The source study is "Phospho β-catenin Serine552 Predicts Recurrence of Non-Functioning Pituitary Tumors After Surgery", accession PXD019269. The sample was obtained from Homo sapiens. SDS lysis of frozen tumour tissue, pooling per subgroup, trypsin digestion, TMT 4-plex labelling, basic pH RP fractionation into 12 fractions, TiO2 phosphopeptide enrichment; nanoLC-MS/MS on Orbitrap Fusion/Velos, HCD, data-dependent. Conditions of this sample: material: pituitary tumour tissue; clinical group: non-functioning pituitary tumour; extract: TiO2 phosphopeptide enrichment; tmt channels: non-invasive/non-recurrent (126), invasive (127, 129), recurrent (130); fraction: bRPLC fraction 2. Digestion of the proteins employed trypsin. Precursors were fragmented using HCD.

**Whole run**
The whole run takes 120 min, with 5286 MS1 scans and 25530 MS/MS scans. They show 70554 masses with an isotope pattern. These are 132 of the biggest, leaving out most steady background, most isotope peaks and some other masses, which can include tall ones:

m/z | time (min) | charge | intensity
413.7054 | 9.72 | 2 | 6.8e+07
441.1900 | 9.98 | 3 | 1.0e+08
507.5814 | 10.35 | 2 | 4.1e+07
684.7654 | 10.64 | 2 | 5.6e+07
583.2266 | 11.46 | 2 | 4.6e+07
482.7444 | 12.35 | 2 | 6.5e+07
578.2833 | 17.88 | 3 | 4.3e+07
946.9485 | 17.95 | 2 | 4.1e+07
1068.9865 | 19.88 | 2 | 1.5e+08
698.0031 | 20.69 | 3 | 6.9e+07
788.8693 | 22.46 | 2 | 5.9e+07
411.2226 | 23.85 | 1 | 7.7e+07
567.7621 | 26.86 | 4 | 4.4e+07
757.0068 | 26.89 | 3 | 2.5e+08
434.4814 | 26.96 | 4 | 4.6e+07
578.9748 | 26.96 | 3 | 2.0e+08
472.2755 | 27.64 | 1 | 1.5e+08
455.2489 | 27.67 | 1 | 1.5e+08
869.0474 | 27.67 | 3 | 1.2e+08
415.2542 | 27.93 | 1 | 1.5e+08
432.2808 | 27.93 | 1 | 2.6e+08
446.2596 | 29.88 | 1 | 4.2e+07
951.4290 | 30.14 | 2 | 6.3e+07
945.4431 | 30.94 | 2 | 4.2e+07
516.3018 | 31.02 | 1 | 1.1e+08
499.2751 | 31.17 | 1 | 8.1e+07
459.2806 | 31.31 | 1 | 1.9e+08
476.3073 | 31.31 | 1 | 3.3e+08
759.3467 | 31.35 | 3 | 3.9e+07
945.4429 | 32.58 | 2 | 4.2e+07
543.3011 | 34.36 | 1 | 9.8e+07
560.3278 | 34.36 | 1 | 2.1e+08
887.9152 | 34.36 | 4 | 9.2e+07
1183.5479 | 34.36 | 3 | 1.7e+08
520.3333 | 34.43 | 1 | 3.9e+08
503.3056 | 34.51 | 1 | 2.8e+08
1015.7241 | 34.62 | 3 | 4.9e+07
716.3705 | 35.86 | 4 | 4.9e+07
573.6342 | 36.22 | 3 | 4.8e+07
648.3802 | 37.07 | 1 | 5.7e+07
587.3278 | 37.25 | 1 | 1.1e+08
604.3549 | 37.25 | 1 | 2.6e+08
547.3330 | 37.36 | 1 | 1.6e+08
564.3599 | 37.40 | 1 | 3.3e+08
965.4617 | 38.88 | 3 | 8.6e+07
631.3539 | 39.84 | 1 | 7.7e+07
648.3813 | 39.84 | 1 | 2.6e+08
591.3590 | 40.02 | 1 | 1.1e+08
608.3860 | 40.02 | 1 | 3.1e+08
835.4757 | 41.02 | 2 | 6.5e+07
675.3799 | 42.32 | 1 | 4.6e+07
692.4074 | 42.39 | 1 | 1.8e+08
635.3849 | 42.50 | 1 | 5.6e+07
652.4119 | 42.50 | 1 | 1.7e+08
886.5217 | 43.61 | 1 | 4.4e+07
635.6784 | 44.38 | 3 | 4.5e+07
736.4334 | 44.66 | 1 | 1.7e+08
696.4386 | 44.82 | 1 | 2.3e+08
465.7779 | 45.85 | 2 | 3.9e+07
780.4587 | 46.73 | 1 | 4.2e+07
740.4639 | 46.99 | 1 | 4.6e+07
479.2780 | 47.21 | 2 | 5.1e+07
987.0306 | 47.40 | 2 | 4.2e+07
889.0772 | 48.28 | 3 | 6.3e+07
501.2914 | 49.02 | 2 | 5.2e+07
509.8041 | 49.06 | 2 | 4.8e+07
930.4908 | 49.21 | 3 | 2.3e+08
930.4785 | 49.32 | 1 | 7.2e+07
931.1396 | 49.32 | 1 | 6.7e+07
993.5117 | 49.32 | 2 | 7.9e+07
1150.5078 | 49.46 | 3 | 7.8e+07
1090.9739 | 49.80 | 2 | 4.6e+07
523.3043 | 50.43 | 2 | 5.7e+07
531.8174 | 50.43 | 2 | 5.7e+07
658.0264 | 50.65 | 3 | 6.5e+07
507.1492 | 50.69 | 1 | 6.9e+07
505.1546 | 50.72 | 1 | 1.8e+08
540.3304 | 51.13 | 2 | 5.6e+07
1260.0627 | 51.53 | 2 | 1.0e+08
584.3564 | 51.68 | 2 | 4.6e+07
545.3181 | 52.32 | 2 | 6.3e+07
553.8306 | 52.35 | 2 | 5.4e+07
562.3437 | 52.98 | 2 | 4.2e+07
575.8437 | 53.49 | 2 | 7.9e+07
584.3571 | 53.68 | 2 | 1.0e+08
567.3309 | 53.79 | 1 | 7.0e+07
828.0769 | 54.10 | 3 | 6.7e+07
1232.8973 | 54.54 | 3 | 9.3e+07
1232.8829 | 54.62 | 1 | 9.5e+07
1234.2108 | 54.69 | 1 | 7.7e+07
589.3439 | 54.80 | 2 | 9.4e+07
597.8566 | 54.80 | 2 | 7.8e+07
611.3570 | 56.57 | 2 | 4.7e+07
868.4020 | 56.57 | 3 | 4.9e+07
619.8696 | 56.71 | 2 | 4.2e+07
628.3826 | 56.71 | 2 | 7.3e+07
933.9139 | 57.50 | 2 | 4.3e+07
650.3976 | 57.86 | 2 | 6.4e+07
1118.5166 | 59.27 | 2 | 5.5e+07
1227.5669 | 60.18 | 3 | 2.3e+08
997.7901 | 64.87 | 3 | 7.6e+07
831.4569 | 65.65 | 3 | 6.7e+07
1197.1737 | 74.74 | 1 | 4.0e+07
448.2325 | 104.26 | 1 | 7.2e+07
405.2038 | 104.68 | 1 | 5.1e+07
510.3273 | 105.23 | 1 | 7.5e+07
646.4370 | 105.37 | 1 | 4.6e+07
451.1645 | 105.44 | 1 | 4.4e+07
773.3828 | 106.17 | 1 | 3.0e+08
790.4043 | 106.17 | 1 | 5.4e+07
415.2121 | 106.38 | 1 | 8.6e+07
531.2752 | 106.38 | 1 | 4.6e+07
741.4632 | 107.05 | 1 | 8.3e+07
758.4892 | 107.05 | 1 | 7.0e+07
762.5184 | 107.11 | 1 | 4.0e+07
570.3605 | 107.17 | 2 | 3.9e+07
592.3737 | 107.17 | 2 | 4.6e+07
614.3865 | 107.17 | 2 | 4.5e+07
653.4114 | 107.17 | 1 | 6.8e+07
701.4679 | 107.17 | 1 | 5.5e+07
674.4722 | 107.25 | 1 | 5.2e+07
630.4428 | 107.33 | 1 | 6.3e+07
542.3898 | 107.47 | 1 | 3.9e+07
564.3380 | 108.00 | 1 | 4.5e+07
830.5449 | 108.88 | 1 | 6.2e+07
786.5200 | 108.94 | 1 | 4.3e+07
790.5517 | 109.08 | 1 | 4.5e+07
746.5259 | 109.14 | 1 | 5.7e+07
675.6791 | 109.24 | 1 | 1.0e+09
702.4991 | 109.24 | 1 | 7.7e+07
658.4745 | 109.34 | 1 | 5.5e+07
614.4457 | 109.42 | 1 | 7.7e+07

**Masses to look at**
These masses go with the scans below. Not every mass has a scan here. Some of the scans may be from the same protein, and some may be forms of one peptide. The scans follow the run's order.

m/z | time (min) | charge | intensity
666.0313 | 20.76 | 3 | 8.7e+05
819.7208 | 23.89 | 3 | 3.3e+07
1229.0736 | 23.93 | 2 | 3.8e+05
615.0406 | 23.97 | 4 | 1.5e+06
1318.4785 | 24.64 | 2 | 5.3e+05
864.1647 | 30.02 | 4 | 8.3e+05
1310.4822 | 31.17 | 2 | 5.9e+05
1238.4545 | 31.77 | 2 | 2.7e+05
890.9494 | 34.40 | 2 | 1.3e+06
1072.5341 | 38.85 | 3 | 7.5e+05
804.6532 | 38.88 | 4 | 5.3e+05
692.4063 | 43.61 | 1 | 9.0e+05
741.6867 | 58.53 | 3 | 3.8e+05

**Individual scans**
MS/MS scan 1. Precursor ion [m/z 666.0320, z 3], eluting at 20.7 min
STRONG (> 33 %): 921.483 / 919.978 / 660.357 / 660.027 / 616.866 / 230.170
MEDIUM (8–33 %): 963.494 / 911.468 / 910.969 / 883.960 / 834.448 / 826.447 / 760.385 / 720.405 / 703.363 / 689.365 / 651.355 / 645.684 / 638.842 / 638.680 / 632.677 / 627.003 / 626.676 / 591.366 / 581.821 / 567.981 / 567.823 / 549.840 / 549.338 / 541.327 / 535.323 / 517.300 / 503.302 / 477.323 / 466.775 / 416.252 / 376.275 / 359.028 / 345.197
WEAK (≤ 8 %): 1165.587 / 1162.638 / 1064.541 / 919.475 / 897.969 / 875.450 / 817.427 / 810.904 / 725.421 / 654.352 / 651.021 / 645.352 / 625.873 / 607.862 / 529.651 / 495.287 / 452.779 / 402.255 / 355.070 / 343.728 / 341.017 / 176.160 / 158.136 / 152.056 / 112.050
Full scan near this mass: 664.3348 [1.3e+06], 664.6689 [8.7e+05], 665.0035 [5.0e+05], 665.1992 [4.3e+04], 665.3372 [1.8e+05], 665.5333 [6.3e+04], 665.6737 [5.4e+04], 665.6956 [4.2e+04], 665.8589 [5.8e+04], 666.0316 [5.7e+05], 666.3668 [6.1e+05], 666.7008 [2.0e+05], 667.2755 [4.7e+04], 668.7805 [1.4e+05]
Best candidate: [TMT6plex]-DK[TMT6plex]ETTENENTK[TMT6plex] (very high, 99%)
Protein: Secretogranin-1 (CHGB, P05060)
Peak annotations:
230.170 cleaved tag
345.197 b(1)
376.275 y(1)
416.252 b(3)++
466.775 b(4)++
477.323 y(2)
517.300 b(5)++
581.821 b(6)++
591.366 y(3)
638.842 b(7)++
660.027 parent-H2O+++
660.357 parent-NH3+++
703.363 b(8)++
720.405 y(4)
760.385 b(9)++
810.904 b(10)++
817.427 y(5)-NH3
826.447 y(10)++
834.448 y(5)
963.494 y(6)
1064.541 y(7)
1162.638 b(6)
1165.587 y(8)

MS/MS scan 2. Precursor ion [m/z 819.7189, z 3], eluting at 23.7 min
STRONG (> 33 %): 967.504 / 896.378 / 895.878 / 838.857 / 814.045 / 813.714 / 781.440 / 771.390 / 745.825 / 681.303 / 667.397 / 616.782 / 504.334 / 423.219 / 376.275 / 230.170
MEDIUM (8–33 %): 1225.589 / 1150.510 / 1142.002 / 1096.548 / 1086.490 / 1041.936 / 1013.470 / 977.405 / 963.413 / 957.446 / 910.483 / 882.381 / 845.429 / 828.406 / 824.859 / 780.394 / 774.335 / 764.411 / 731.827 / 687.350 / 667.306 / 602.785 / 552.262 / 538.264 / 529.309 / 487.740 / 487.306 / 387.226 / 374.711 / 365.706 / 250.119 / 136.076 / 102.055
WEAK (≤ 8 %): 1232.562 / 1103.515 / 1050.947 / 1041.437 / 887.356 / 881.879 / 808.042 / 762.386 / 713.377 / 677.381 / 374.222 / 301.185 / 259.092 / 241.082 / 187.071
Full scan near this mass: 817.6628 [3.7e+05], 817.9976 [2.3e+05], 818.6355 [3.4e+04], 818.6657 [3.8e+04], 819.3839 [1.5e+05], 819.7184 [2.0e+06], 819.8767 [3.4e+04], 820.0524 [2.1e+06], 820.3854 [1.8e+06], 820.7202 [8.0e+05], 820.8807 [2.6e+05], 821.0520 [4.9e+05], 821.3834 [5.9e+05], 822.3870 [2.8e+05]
Best candidate: [TMT6plex]-SQREDEEEEEGENYQK[TMT6plex] (very high, 99%)
Protein: Secretogranin-1 (CHGB, P05060)
Peak annotations:
102.055 imm. E
136.076 imm. Y
187.071 internal EG
230.170 cleaved tag
241.082 internal EE-H2O
259.092 internal EE
301.185 b(3)++
365.706 b(4)++
376.275 y(1)
423.219 b(5)++
487.306 y(2)-NH3
487.740 b(6)++
504.334 y(2)
552.262 b(7)++
616.782 b(8)++
667.397 y(3)
681.303 b(9)++
713.377 b(4)-NH3
745.825 b(10)++
764.411 y(4)-NH3
774.335 b(11)++
781.440 y(4)
813.714 parent-H2O+++
814.045 parent-NH3+++
828.406 b(5)-NH3
838.857 b(12)++
845.429 b(5)
895.878 b(13)++
896.378 b(13)++ isotope
910.483 y(5)
957.446 b(6)-NH3
967.504 y(6)
977.405 b(14)++
1041.437 b(15)++
1041.936 b(15)++ isotope
1086.490 b(7)-NH3
1096.548 y(7)
1103.515 b(7)
1225.589 y(8)
1232.562 b(8)

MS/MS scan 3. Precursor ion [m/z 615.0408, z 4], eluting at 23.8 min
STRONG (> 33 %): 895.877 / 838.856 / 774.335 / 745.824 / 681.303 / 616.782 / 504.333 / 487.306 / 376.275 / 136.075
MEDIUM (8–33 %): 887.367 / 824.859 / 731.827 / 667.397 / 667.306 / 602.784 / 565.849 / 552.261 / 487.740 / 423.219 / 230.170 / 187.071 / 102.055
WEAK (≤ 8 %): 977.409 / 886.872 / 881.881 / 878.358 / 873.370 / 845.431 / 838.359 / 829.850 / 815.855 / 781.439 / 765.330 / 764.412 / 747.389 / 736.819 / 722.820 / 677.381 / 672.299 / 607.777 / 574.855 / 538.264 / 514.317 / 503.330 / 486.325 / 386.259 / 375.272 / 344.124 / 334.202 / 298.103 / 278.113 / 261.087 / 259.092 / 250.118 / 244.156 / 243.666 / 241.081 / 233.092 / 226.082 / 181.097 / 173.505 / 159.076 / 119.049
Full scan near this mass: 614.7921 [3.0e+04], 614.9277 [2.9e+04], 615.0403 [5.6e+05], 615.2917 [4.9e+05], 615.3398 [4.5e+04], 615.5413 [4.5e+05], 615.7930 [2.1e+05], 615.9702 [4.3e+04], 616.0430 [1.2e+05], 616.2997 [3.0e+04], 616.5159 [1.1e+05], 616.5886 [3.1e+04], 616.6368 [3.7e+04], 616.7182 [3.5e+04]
Same neutral mass as scan 2, in a different charge state and at about the same time. The peaks in common include that scan's b(11)++, b(12)++, b(13)++, b(14)++, y(1), y(2), y(3) and y(4).
Best candidate: [TMT6plex]-SQREDEEEEEGENYQK[TMT6plex] (very high, 99%)
Protein: Secretogranin-1 (CHGB, P05060)
Peak annotations:
102.055 imm. E
136.075 imm. Y
159.076 internal EG-CO
187.071 internal EG
230.170 cleaved tag
241.081 internal EE-H2O
244.156 y(2)-NH3++
250.118 internal NY-CO
259.092 internal EE
278.113 internal NY
334.202 y(3)++
376.275 y(1)
423.219 b(5)++
486.325 y(2)-H2O
487.306 y(2)-NH3
487.740 b(6)++
504.333 y(2)
552.261 b(7)++
607.777 b(8)-H2O++
616.782 b(8)++
667.397 y(3)
672.299 b(9)-H2O++
681.303 b(9)++
736.819 b(10)-H2O++
745.824 b(10)++
764.412 y(4)-NH3
765.330 b(11)-H2O++
774.335 b(11)++
781.439 y(4)
829.850 b(12)-H2O++
838.856 b(12)++
845.431 b(5)
886.872 b(13)-H2O++
887.367 b(13)-NH3++
895.877 b(13)++
977.409 b(14)++

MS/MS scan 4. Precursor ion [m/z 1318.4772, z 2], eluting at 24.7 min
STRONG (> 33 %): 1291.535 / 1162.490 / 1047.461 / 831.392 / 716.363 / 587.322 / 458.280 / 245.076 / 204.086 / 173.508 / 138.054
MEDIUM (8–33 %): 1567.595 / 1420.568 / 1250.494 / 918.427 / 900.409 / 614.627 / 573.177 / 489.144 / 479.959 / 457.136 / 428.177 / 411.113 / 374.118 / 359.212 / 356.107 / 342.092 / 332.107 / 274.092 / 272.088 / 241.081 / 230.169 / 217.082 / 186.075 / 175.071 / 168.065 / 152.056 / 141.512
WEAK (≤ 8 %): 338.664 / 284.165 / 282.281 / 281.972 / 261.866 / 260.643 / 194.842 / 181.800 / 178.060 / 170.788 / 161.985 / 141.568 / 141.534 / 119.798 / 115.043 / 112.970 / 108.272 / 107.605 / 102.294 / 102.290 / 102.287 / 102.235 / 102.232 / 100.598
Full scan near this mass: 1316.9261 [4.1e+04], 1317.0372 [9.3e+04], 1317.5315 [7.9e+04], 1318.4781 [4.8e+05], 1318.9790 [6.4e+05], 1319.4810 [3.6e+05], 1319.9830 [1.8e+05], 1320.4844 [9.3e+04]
Best candidate: [TMT6plex]-EVEEDSEDEEM[Oxidation]SEDEEDDSSG (very high, 99%)
Protein: Nucleolin (NCL, P19338)
Peak annotations:
175.071 internal SS
217.082 internal SE
230.169 cleaved tag
245.076 internal ED
332.107 internal EDS
356.107 internal EED-H2O
359.212 b(1)
374.118 internal EED
458.280 b(2)
489.144 internal DEED
587.322 b(3)
716.363 b(4)
831.392 b(5)
900.409 b(6)-H2O
918.427 b(6)
1047.461 b(7)
1162.490 b(8)
1291.535 b(9)
1420.568 b(10)
1567.595 b(11)

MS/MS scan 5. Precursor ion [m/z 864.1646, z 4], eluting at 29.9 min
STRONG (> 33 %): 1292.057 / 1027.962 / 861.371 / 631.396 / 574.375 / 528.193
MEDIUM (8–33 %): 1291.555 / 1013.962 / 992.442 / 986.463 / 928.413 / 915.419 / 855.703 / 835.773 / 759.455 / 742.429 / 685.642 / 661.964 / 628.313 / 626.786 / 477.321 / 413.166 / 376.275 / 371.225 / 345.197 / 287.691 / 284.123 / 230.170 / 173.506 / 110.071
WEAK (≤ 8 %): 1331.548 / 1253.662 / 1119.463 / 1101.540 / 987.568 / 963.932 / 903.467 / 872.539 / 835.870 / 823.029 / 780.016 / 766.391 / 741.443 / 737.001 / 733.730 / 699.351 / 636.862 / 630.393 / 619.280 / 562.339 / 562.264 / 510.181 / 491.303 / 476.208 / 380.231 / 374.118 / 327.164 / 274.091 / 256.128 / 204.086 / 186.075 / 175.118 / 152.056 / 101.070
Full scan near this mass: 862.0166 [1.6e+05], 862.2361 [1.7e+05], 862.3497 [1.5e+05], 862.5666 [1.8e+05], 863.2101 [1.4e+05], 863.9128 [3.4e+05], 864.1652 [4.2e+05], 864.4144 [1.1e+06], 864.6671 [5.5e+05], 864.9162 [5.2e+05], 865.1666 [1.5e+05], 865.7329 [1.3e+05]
Best candidate: [TMT6plex]-DPADASEAHESSSRGEAGAPGEEDIQGPTK[TMT6plex] (very high, 99%)
Protein: Secretogranin-1 (CHGB, P05060)
Peak annotations:
101.070 imm. Q
110.071 imm. H
230.170 cleaved tag
256.128 internal GPT
284.123 internal PAD
287.691 y(3)++
345.197 b(1)
371.225 y(5)-H2O++
374.118 internal EED
376.275 y(1)
380.231 y(5)++
413.166 internal PGEE
477.321 y(2)
528.193 internal PGEED
562.264 b(9)++
574.375 y(3)
619.280 b(16)+++
626.786 b(10)++
628.313 b(4)
631.396 y(4)
661.964 b(18)+++
685.642 b(19)+++
699.351 b(5)
737.001 b(21)+++
741.443 y(5)-H2O
742.429 y(5)-NH3
759.455 y(5)
780.016 b(22)+++
823.029 b(23)+++
861.371 b(24)+++
872.539 y(6)
915.419 b(7)
928.413 b(16)++
963.932 b(17)++
986.463 b(8)
987.568 y(7)
992.442 b(18)++
1027.962 b(19)++
1101.540 y(20)++
1291.555 b(24)++
1292.057 b(24)++ isotope

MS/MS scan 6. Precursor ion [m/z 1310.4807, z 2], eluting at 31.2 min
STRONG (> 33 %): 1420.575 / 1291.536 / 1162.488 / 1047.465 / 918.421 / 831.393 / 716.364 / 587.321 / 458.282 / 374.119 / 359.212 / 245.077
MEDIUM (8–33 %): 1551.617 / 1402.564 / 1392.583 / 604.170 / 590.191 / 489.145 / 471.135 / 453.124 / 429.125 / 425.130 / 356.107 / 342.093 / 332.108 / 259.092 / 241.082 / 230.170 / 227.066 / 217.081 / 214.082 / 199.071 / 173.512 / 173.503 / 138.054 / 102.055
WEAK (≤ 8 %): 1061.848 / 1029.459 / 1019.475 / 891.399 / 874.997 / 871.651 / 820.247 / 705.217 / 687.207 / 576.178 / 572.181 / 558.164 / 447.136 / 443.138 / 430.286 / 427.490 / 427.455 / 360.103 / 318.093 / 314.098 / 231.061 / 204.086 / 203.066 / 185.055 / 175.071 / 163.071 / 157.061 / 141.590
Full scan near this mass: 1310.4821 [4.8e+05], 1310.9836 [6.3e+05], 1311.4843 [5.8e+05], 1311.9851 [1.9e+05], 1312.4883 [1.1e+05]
Compared with scan 4, the neutral mass is about 15.99 Da lighter. The peaks in common include that scan's b(3), b(4), b(5), b(6), b(7), b(8), b(9) and b(10). Moved by the same mass: scan 4's b(11) to 1551.617.
Best candidate: [TMT6plex]-EVEEDSEDEEMSEDEEDDSSG (very high, 99%)
Protein: Nucleolin (NCL, P19338)
Peak annotations:
102.055 imm. E
157.061 internal SS-H2O
163.071 y(2)
175.071 internal SS
185.055 internal DS-H2O
199.071 internal SE-H2O
203.066 internal DS
217.081 internal SE
227.066 internal ED-H2O
230.170 cleaved tag
231.061 internal DD
241.082 internal EE-H2O
245.077 internal ED
259.092 internal EE
314.098 internal EDS-H2O
318.093 internal DDS
332.108 internal EDS
342.093 internal EDD-H2O
356.107 internal EED-H2O
359.212 b(1)
360.103 internal EDD
374.119 internal EED
430.286 a(2)
447.136 internal DSED
458.282 b(2)
489.145 internal DEED
587.321 b(3)
716.364 b(4)
831.393 b(5)
918.421 b(6)
1019.475 a(7)
1029.459 b(7)-H2O
1047.465 b(7)
1162.488 b(8)
1291.536 b(9)
1392.583 a(10)
1402.564 b(10)-H2O
1420.575 b(10)
1551.617 b(11)

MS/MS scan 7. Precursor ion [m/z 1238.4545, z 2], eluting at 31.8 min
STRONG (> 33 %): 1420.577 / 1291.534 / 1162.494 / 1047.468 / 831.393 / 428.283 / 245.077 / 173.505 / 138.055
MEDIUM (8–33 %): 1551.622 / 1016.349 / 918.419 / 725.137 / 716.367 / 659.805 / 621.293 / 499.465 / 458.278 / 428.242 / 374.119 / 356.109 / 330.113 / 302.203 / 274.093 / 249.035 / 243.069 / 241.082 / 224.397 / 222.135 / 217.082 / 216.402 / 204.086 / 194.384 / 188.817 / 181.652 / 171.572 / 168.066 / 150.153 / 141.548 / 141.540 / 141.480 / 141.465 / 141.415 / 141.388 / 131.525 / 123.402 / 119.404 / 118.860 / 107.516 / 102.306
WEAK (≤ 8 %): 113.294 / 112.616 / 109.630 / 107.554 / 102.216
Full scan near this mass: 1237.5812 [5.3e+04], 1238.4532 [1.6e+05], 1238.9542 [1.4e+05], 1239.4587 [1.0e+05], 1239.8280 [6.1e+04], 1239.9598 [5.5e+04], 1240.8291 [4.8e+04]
Against scan 6, this peptide measures about 144.05 Da lighter. Recurring here: that scan's b(4), b(5), b(6), b(7), b(8), b(9), b(10) and b(11).
Best candidate: [TMT6plex]-EVEEDSEDEEMSEDEEDDS (very high, 99%)
Protein: Nucleolin (NCL, P19338)
Peak annotations:
356.109 internal EED-H2O
374.119 internal EED
458.278 b(2)
716.367 b(4)
831.393 b(5)
918.419 b(6)
1047.468 b(7)
1162.494 b(8)
1291.534 b(9)
1420.577 b(10)
1551.622 b(11)

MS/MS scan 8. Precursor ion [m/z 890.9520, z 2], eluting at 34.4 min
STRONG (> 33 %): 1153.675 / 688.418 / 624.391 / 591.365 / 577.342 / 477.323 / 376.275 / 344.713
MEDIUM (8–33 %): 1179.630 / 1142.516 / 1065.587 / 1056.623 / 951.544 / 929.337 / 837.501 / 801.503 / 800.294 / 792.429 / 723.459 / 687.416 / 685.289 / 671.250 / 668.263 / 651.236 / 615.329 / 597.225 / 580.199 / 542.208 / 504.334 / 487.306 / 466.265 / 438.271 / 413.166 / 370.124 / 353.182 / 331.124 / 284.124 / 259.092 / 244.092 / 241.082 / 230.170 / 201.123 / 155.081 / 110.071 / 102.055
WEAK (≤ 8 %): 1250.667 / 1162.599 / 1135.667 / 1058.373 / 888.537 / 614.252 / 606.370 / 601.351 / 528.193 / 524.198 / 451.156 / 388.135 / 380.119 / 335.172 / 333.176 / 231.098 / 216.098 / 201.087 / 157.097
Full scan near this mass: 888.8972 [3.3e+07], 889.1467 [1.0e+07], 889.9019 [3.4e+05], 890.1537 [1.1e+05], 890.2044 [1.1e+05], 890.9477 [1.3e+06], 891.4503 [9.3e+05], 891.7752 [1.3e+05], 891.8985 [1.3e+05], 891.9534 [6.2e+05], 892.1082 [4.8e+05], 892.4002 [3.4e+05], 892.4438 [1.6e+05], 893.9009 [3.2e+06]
Best candidate: LSDQSANNNNVFTK[TMT6plex] (very high, 99%)
Protein: Tax1-binding protein 1 (TAX1BP1, Q86VP1)
Peak annotations:
201.123 b(2)
230.170 cleaved tag
331.124 internal SDQ
376.275 y(1)
477.323 y(2)
624.391 y(3)
723.459 y(4)
837.501 y(5)
951.544 y(6)
1065.587 y(7)
1162.599 y(8)-NH3
1179.630 y(8)
1250.667 y(9)

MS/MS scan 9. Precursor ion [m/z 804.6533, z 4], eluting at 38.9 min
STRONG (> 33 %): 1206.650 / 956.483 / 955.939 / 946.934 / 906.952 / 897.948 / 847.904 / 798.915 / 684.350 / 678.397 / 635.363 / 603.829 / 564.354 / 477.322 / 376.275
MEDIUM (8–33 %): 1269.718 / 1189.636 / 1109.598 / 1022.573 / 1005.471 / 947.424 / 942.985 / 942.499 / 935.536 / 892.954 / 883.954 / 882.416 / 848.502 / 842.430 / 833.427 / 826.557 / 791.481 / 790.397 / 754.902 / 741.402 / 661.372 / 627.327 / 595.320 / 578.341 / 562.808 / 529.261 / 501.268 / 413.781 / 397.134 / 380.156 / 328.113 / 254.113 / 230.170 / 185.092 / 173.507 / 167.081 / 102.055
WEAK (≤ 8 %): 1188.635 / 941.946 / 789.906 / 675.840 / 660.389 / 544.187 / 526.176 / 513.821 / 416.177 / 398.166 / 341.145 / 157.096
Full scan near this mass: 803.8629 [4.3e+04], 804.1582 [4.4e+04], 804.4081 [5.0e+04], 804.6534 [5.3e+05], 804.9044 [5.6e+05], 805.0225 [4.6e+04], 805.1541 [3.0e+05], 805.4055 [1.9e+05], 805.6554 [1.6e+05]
Best candidate: [TMT6plex]-GK[TMT6plex]LS[Phospho]AEENPDDSEVPSSSGINSTK[TMT6plex] (high, 95%)
Protein: General transcription factor 3C polypeptide 3 (GTF3C3, Q9Y5Q9)
Peak annotations:
102.055 imm. E
157.096 internal PS-CO
167.081 internal PS-H2O
185.092 internal PS
230.170 cleaved tag
328.113 internal PDD
341.145 internal ENP
376.275 y(1)
413.781 b(4)-H3PO4++
416.177 internal PSSSG
477.322 y(2)
513.821 b(6)-H3PO4++
529.261 internal PSSSGI
544.187 internal PDDSE
562.808 b(6)++
564.354 y(3)
578.341 b(7)-H3PO4++
595.320 y(10)-NH3++
603.829 y(10)++
627.327 b(7)++
635.363 b(8)-H3PO4++
660.389 y(4)-H2O
661.372 y(4)-NH3
675.840 b(8)-NH3++
678.397 y(4)
684.350 b(8)++
741.402 b(10)-H3PO4++
790.397 b(10)++
791.481 y(5)
798.915 b(11)-H3PO4++
826.557 b(4)-H3PO4
842.430 b(12)-H3PO4++
847.904 b(11)++
848.502 y(6)
882.416 b(12)-H2O++
906.952 b(13)-H3PO4++
935.536 y(7)
946.934 b(13)-H2O++
947.424 b(13)-NH3++
955.939 b(13)++
956.483 b(14)-H3PO4++
1005.471 b(14)++
1022.573 y(8)
1109.598 y(9)
1188.635 y(10)-H2O
1206.650 y(10)
1269.718 b(8)-H3PO4

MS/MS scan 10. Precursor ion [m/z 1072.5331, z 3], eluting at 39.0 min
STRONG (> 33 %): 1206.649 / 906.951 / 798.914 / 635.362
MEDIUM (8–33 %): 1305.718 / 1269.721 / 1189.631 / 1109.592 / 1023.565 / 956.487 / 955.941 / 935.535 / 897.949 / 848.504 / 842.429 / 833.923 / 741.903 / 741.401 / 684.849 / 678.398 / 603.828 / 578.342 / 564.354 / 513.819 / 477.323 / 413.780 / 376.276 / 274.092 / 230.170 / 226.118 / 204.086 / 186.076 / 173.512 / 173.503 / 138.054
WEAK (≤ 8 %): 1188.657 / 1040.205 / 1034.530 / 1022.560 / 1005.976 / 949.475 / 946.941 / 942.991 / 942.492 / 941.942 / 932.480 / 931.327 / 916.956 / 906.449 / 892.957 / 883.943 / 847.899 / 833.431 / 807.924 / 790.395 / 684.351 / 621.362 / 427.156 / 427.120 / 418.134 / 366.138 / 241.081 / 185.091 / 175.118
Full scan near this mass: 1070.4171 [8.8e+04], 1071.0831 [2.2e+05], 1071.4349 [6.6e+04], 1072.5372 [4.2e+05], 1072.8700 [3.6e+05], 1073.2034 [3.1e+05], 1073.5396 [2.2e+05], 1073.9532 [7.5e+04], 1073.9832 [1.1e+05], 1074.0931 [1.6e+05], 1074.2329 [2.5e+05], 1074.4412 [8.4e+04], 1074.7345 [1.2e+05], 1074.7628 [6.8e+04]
The same neutral mass as scan 9, in a different charge state and at about the same time. Shared peaks include that scan's y(3), y(4), y(6), y(7), y(8), y(9), y(10) and y(10)++.
Best candidate: [TMT6plex]-GK[TMT6plex]LS[Phospho]AEENPDDSEVPSSSGINSTK[TMT6plex] (very high, 99%)
Protein: General transcription factor 3C polypeptide 3 (GTF3C3, Q9Y5Q9)
Peak annotations:
185.091 internal PS
230.170 cleaved tag
376.276 y(1)
413.780 b(4)-H3PO4++
477.323 y(2)
513.819 b(6)-H3PO4++
564.354 y(3)
578.342 b(7)-H3PO4++
603.828 y(10)++
635.362 b(8)-H3PO4++
678.398 y(4)
684.351 b(8)++
741.401 b(10)-H3PO4++
741.903 b(10)-H3PO4++ isotope
790.395 b(10)++
798.914 b(11)-H3PO4++
842.429 b(12)-H3PO4++
847.899 b(11)++
848.504 y(6)
906.951 b(13)-H3PO4++
935.535 y(7)
946.941 b(13)-H2O++
955.941 b(13)++
956.487 b(14)-H3PO4++
1022.560 y(8)
1109.592 y(9)
1189.631 y(10)-NH3
1206.649 y(10)
1269.721 b(8)-H3PO4
1305.718 y(11)

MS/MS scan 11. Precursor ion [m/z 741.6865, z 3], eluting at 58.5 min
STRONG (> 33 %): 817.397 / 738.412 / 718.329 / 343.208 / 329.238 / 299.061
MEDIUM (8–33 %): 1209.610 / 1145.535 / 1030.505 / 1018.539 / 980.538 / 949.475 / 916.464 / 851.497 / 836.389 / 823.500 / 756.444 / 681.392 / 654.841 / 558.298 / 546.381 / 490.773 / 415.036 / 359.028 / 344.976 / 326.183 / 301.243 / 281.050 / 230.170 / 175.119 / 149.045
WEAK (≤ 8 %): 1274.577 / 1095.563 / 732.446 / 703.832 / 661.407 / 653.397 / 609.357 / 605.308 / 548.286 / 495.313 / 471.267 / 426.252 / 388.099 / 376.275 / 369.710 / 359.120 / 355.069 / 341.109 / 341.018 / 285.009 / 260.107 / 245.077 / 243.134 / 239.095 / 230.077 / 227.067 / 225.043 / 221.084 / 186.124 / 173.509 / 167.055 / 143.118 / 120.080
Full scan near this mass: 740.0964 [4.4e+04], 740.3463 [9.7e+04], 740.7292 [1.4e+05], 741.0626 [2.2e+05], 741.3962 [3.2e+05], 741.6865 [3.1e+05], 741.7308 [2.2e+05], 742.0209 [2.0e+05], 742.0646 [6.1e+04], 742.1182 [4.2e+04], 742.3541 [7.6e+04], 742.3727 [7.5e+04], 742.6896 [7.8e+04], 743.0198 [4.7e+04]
Best candidate: [TMT6plex]-VPS[Phospho]WGLEDNVVC[Carbamidomethyl]SQPAR (very high, 99%)
Protein: Tax1-binding protein 1 (TAX1BP1, Q86VP1)
Peak annotations:
175.119 y(1)
227.067 internal ED-H2O
230.077 internal DN
230.170 cleaved tag
243.134 internal LE
245.077 internal ED
260.107 internal VC[Carbamidomethyl]
301.243 a(1)
326.183 y(3)-NH3
329.238 b(1)
341.109 internal EDN-H2O
343.208 y(3)
359.120 internal EDN
471.267 y(4)
495.313 b(3)-H3PO4
558.298 y(5)
681.392 b(4)-H3PO4
718.329 y(6)
738.412 b(5)-H3PO4
817.397 y(7)
836.389 b(5)
851.497 b(6)-H3PO4
916.464 y(8)
949.475 b(6)
980.538 b(7)-H3PO4
1030.505 y(9)
1095.563 b(8)-H3PO4
1145.535 y(10)
1209.610 b(9)-H3PO4
1274.577 y(11)

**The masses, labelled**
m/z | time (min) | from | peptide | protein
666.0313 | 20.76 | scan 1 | [TMT6plex]-DK[TMT6plex]ETTENENTK[TMT6plex] | CHGB
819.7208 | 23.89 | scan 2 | [TMT6plex]-SQREDEEEEEGENYQK[TMT6plex] | CHGB
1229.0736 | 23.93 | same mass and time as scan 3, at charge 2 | [TMT6plex]-SQREDEEEEEGENYQK[TMT6plex] | CHGB
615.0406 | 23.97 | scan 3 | [TMT6plex]-SQREDEEEEEGENYQK[TMT6plex] | CHGB
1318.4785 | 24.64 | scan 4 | [TMT6plex]-EVEEDSEDEEM[Oxidation]SEDEEDDSSG | NCL
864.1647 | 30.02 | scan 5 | [TMT6plex]-DPADASEAHESSSRGEAGAPGEEDIQGPTK[TMT6plex] | CHGB
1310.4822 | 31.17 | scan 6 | [TMT6plex]-EVEEDSEDEEMSEDEEDDSSG | NCL
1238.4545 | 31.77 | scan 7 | [TMT6plex]-EVEEDSEDEEMSEDEEDDS | NCL
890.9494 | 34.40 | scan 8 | LSDQSANNNNVFTK[TMT6plex] | TAX1BP1
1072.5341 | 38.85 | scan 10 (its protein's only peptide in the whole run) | [TMT6plex]-GK[TMT6plex]LS[Phospho]AEENPDDSEVPSSSGINSTK[TMT6plex] | GTF3C3 (rests on one peptide)
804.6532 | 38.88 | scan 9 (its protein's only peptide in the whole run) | [TMT6plex]-GK[TMT6plex]LS[Phospho]AEENPDDSEVPSSSGINSTK[TMT6plex] | GTF3C3 (rests on one peptide)
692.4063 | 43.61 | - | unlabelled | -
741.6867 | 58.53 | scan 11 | [TMT6plex]-VPS[Phospho]WGLEDNVVC[Carbamidomethyl]SQPAR | TAX1BP1

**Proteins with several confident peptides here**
- Scans 1, 2, 3 and 5: 3 peptides of Secretogranin-1 (CHGB, P05060). These scans cover residues 70-80, 88-117 and 160-175 of its 677 residues.
- Scans 4, 6 and 7: 2 peptides of Nucleolin (NCL, P19338). These scans cover residues 23-43 of its 710 residues.
- Scans 8 and 11: 2 peptides of Tax1-binding protein 1 (TAX1BP1, Q86VP1). These scans cover residues 466-479 and 664-680 of its 789 residues.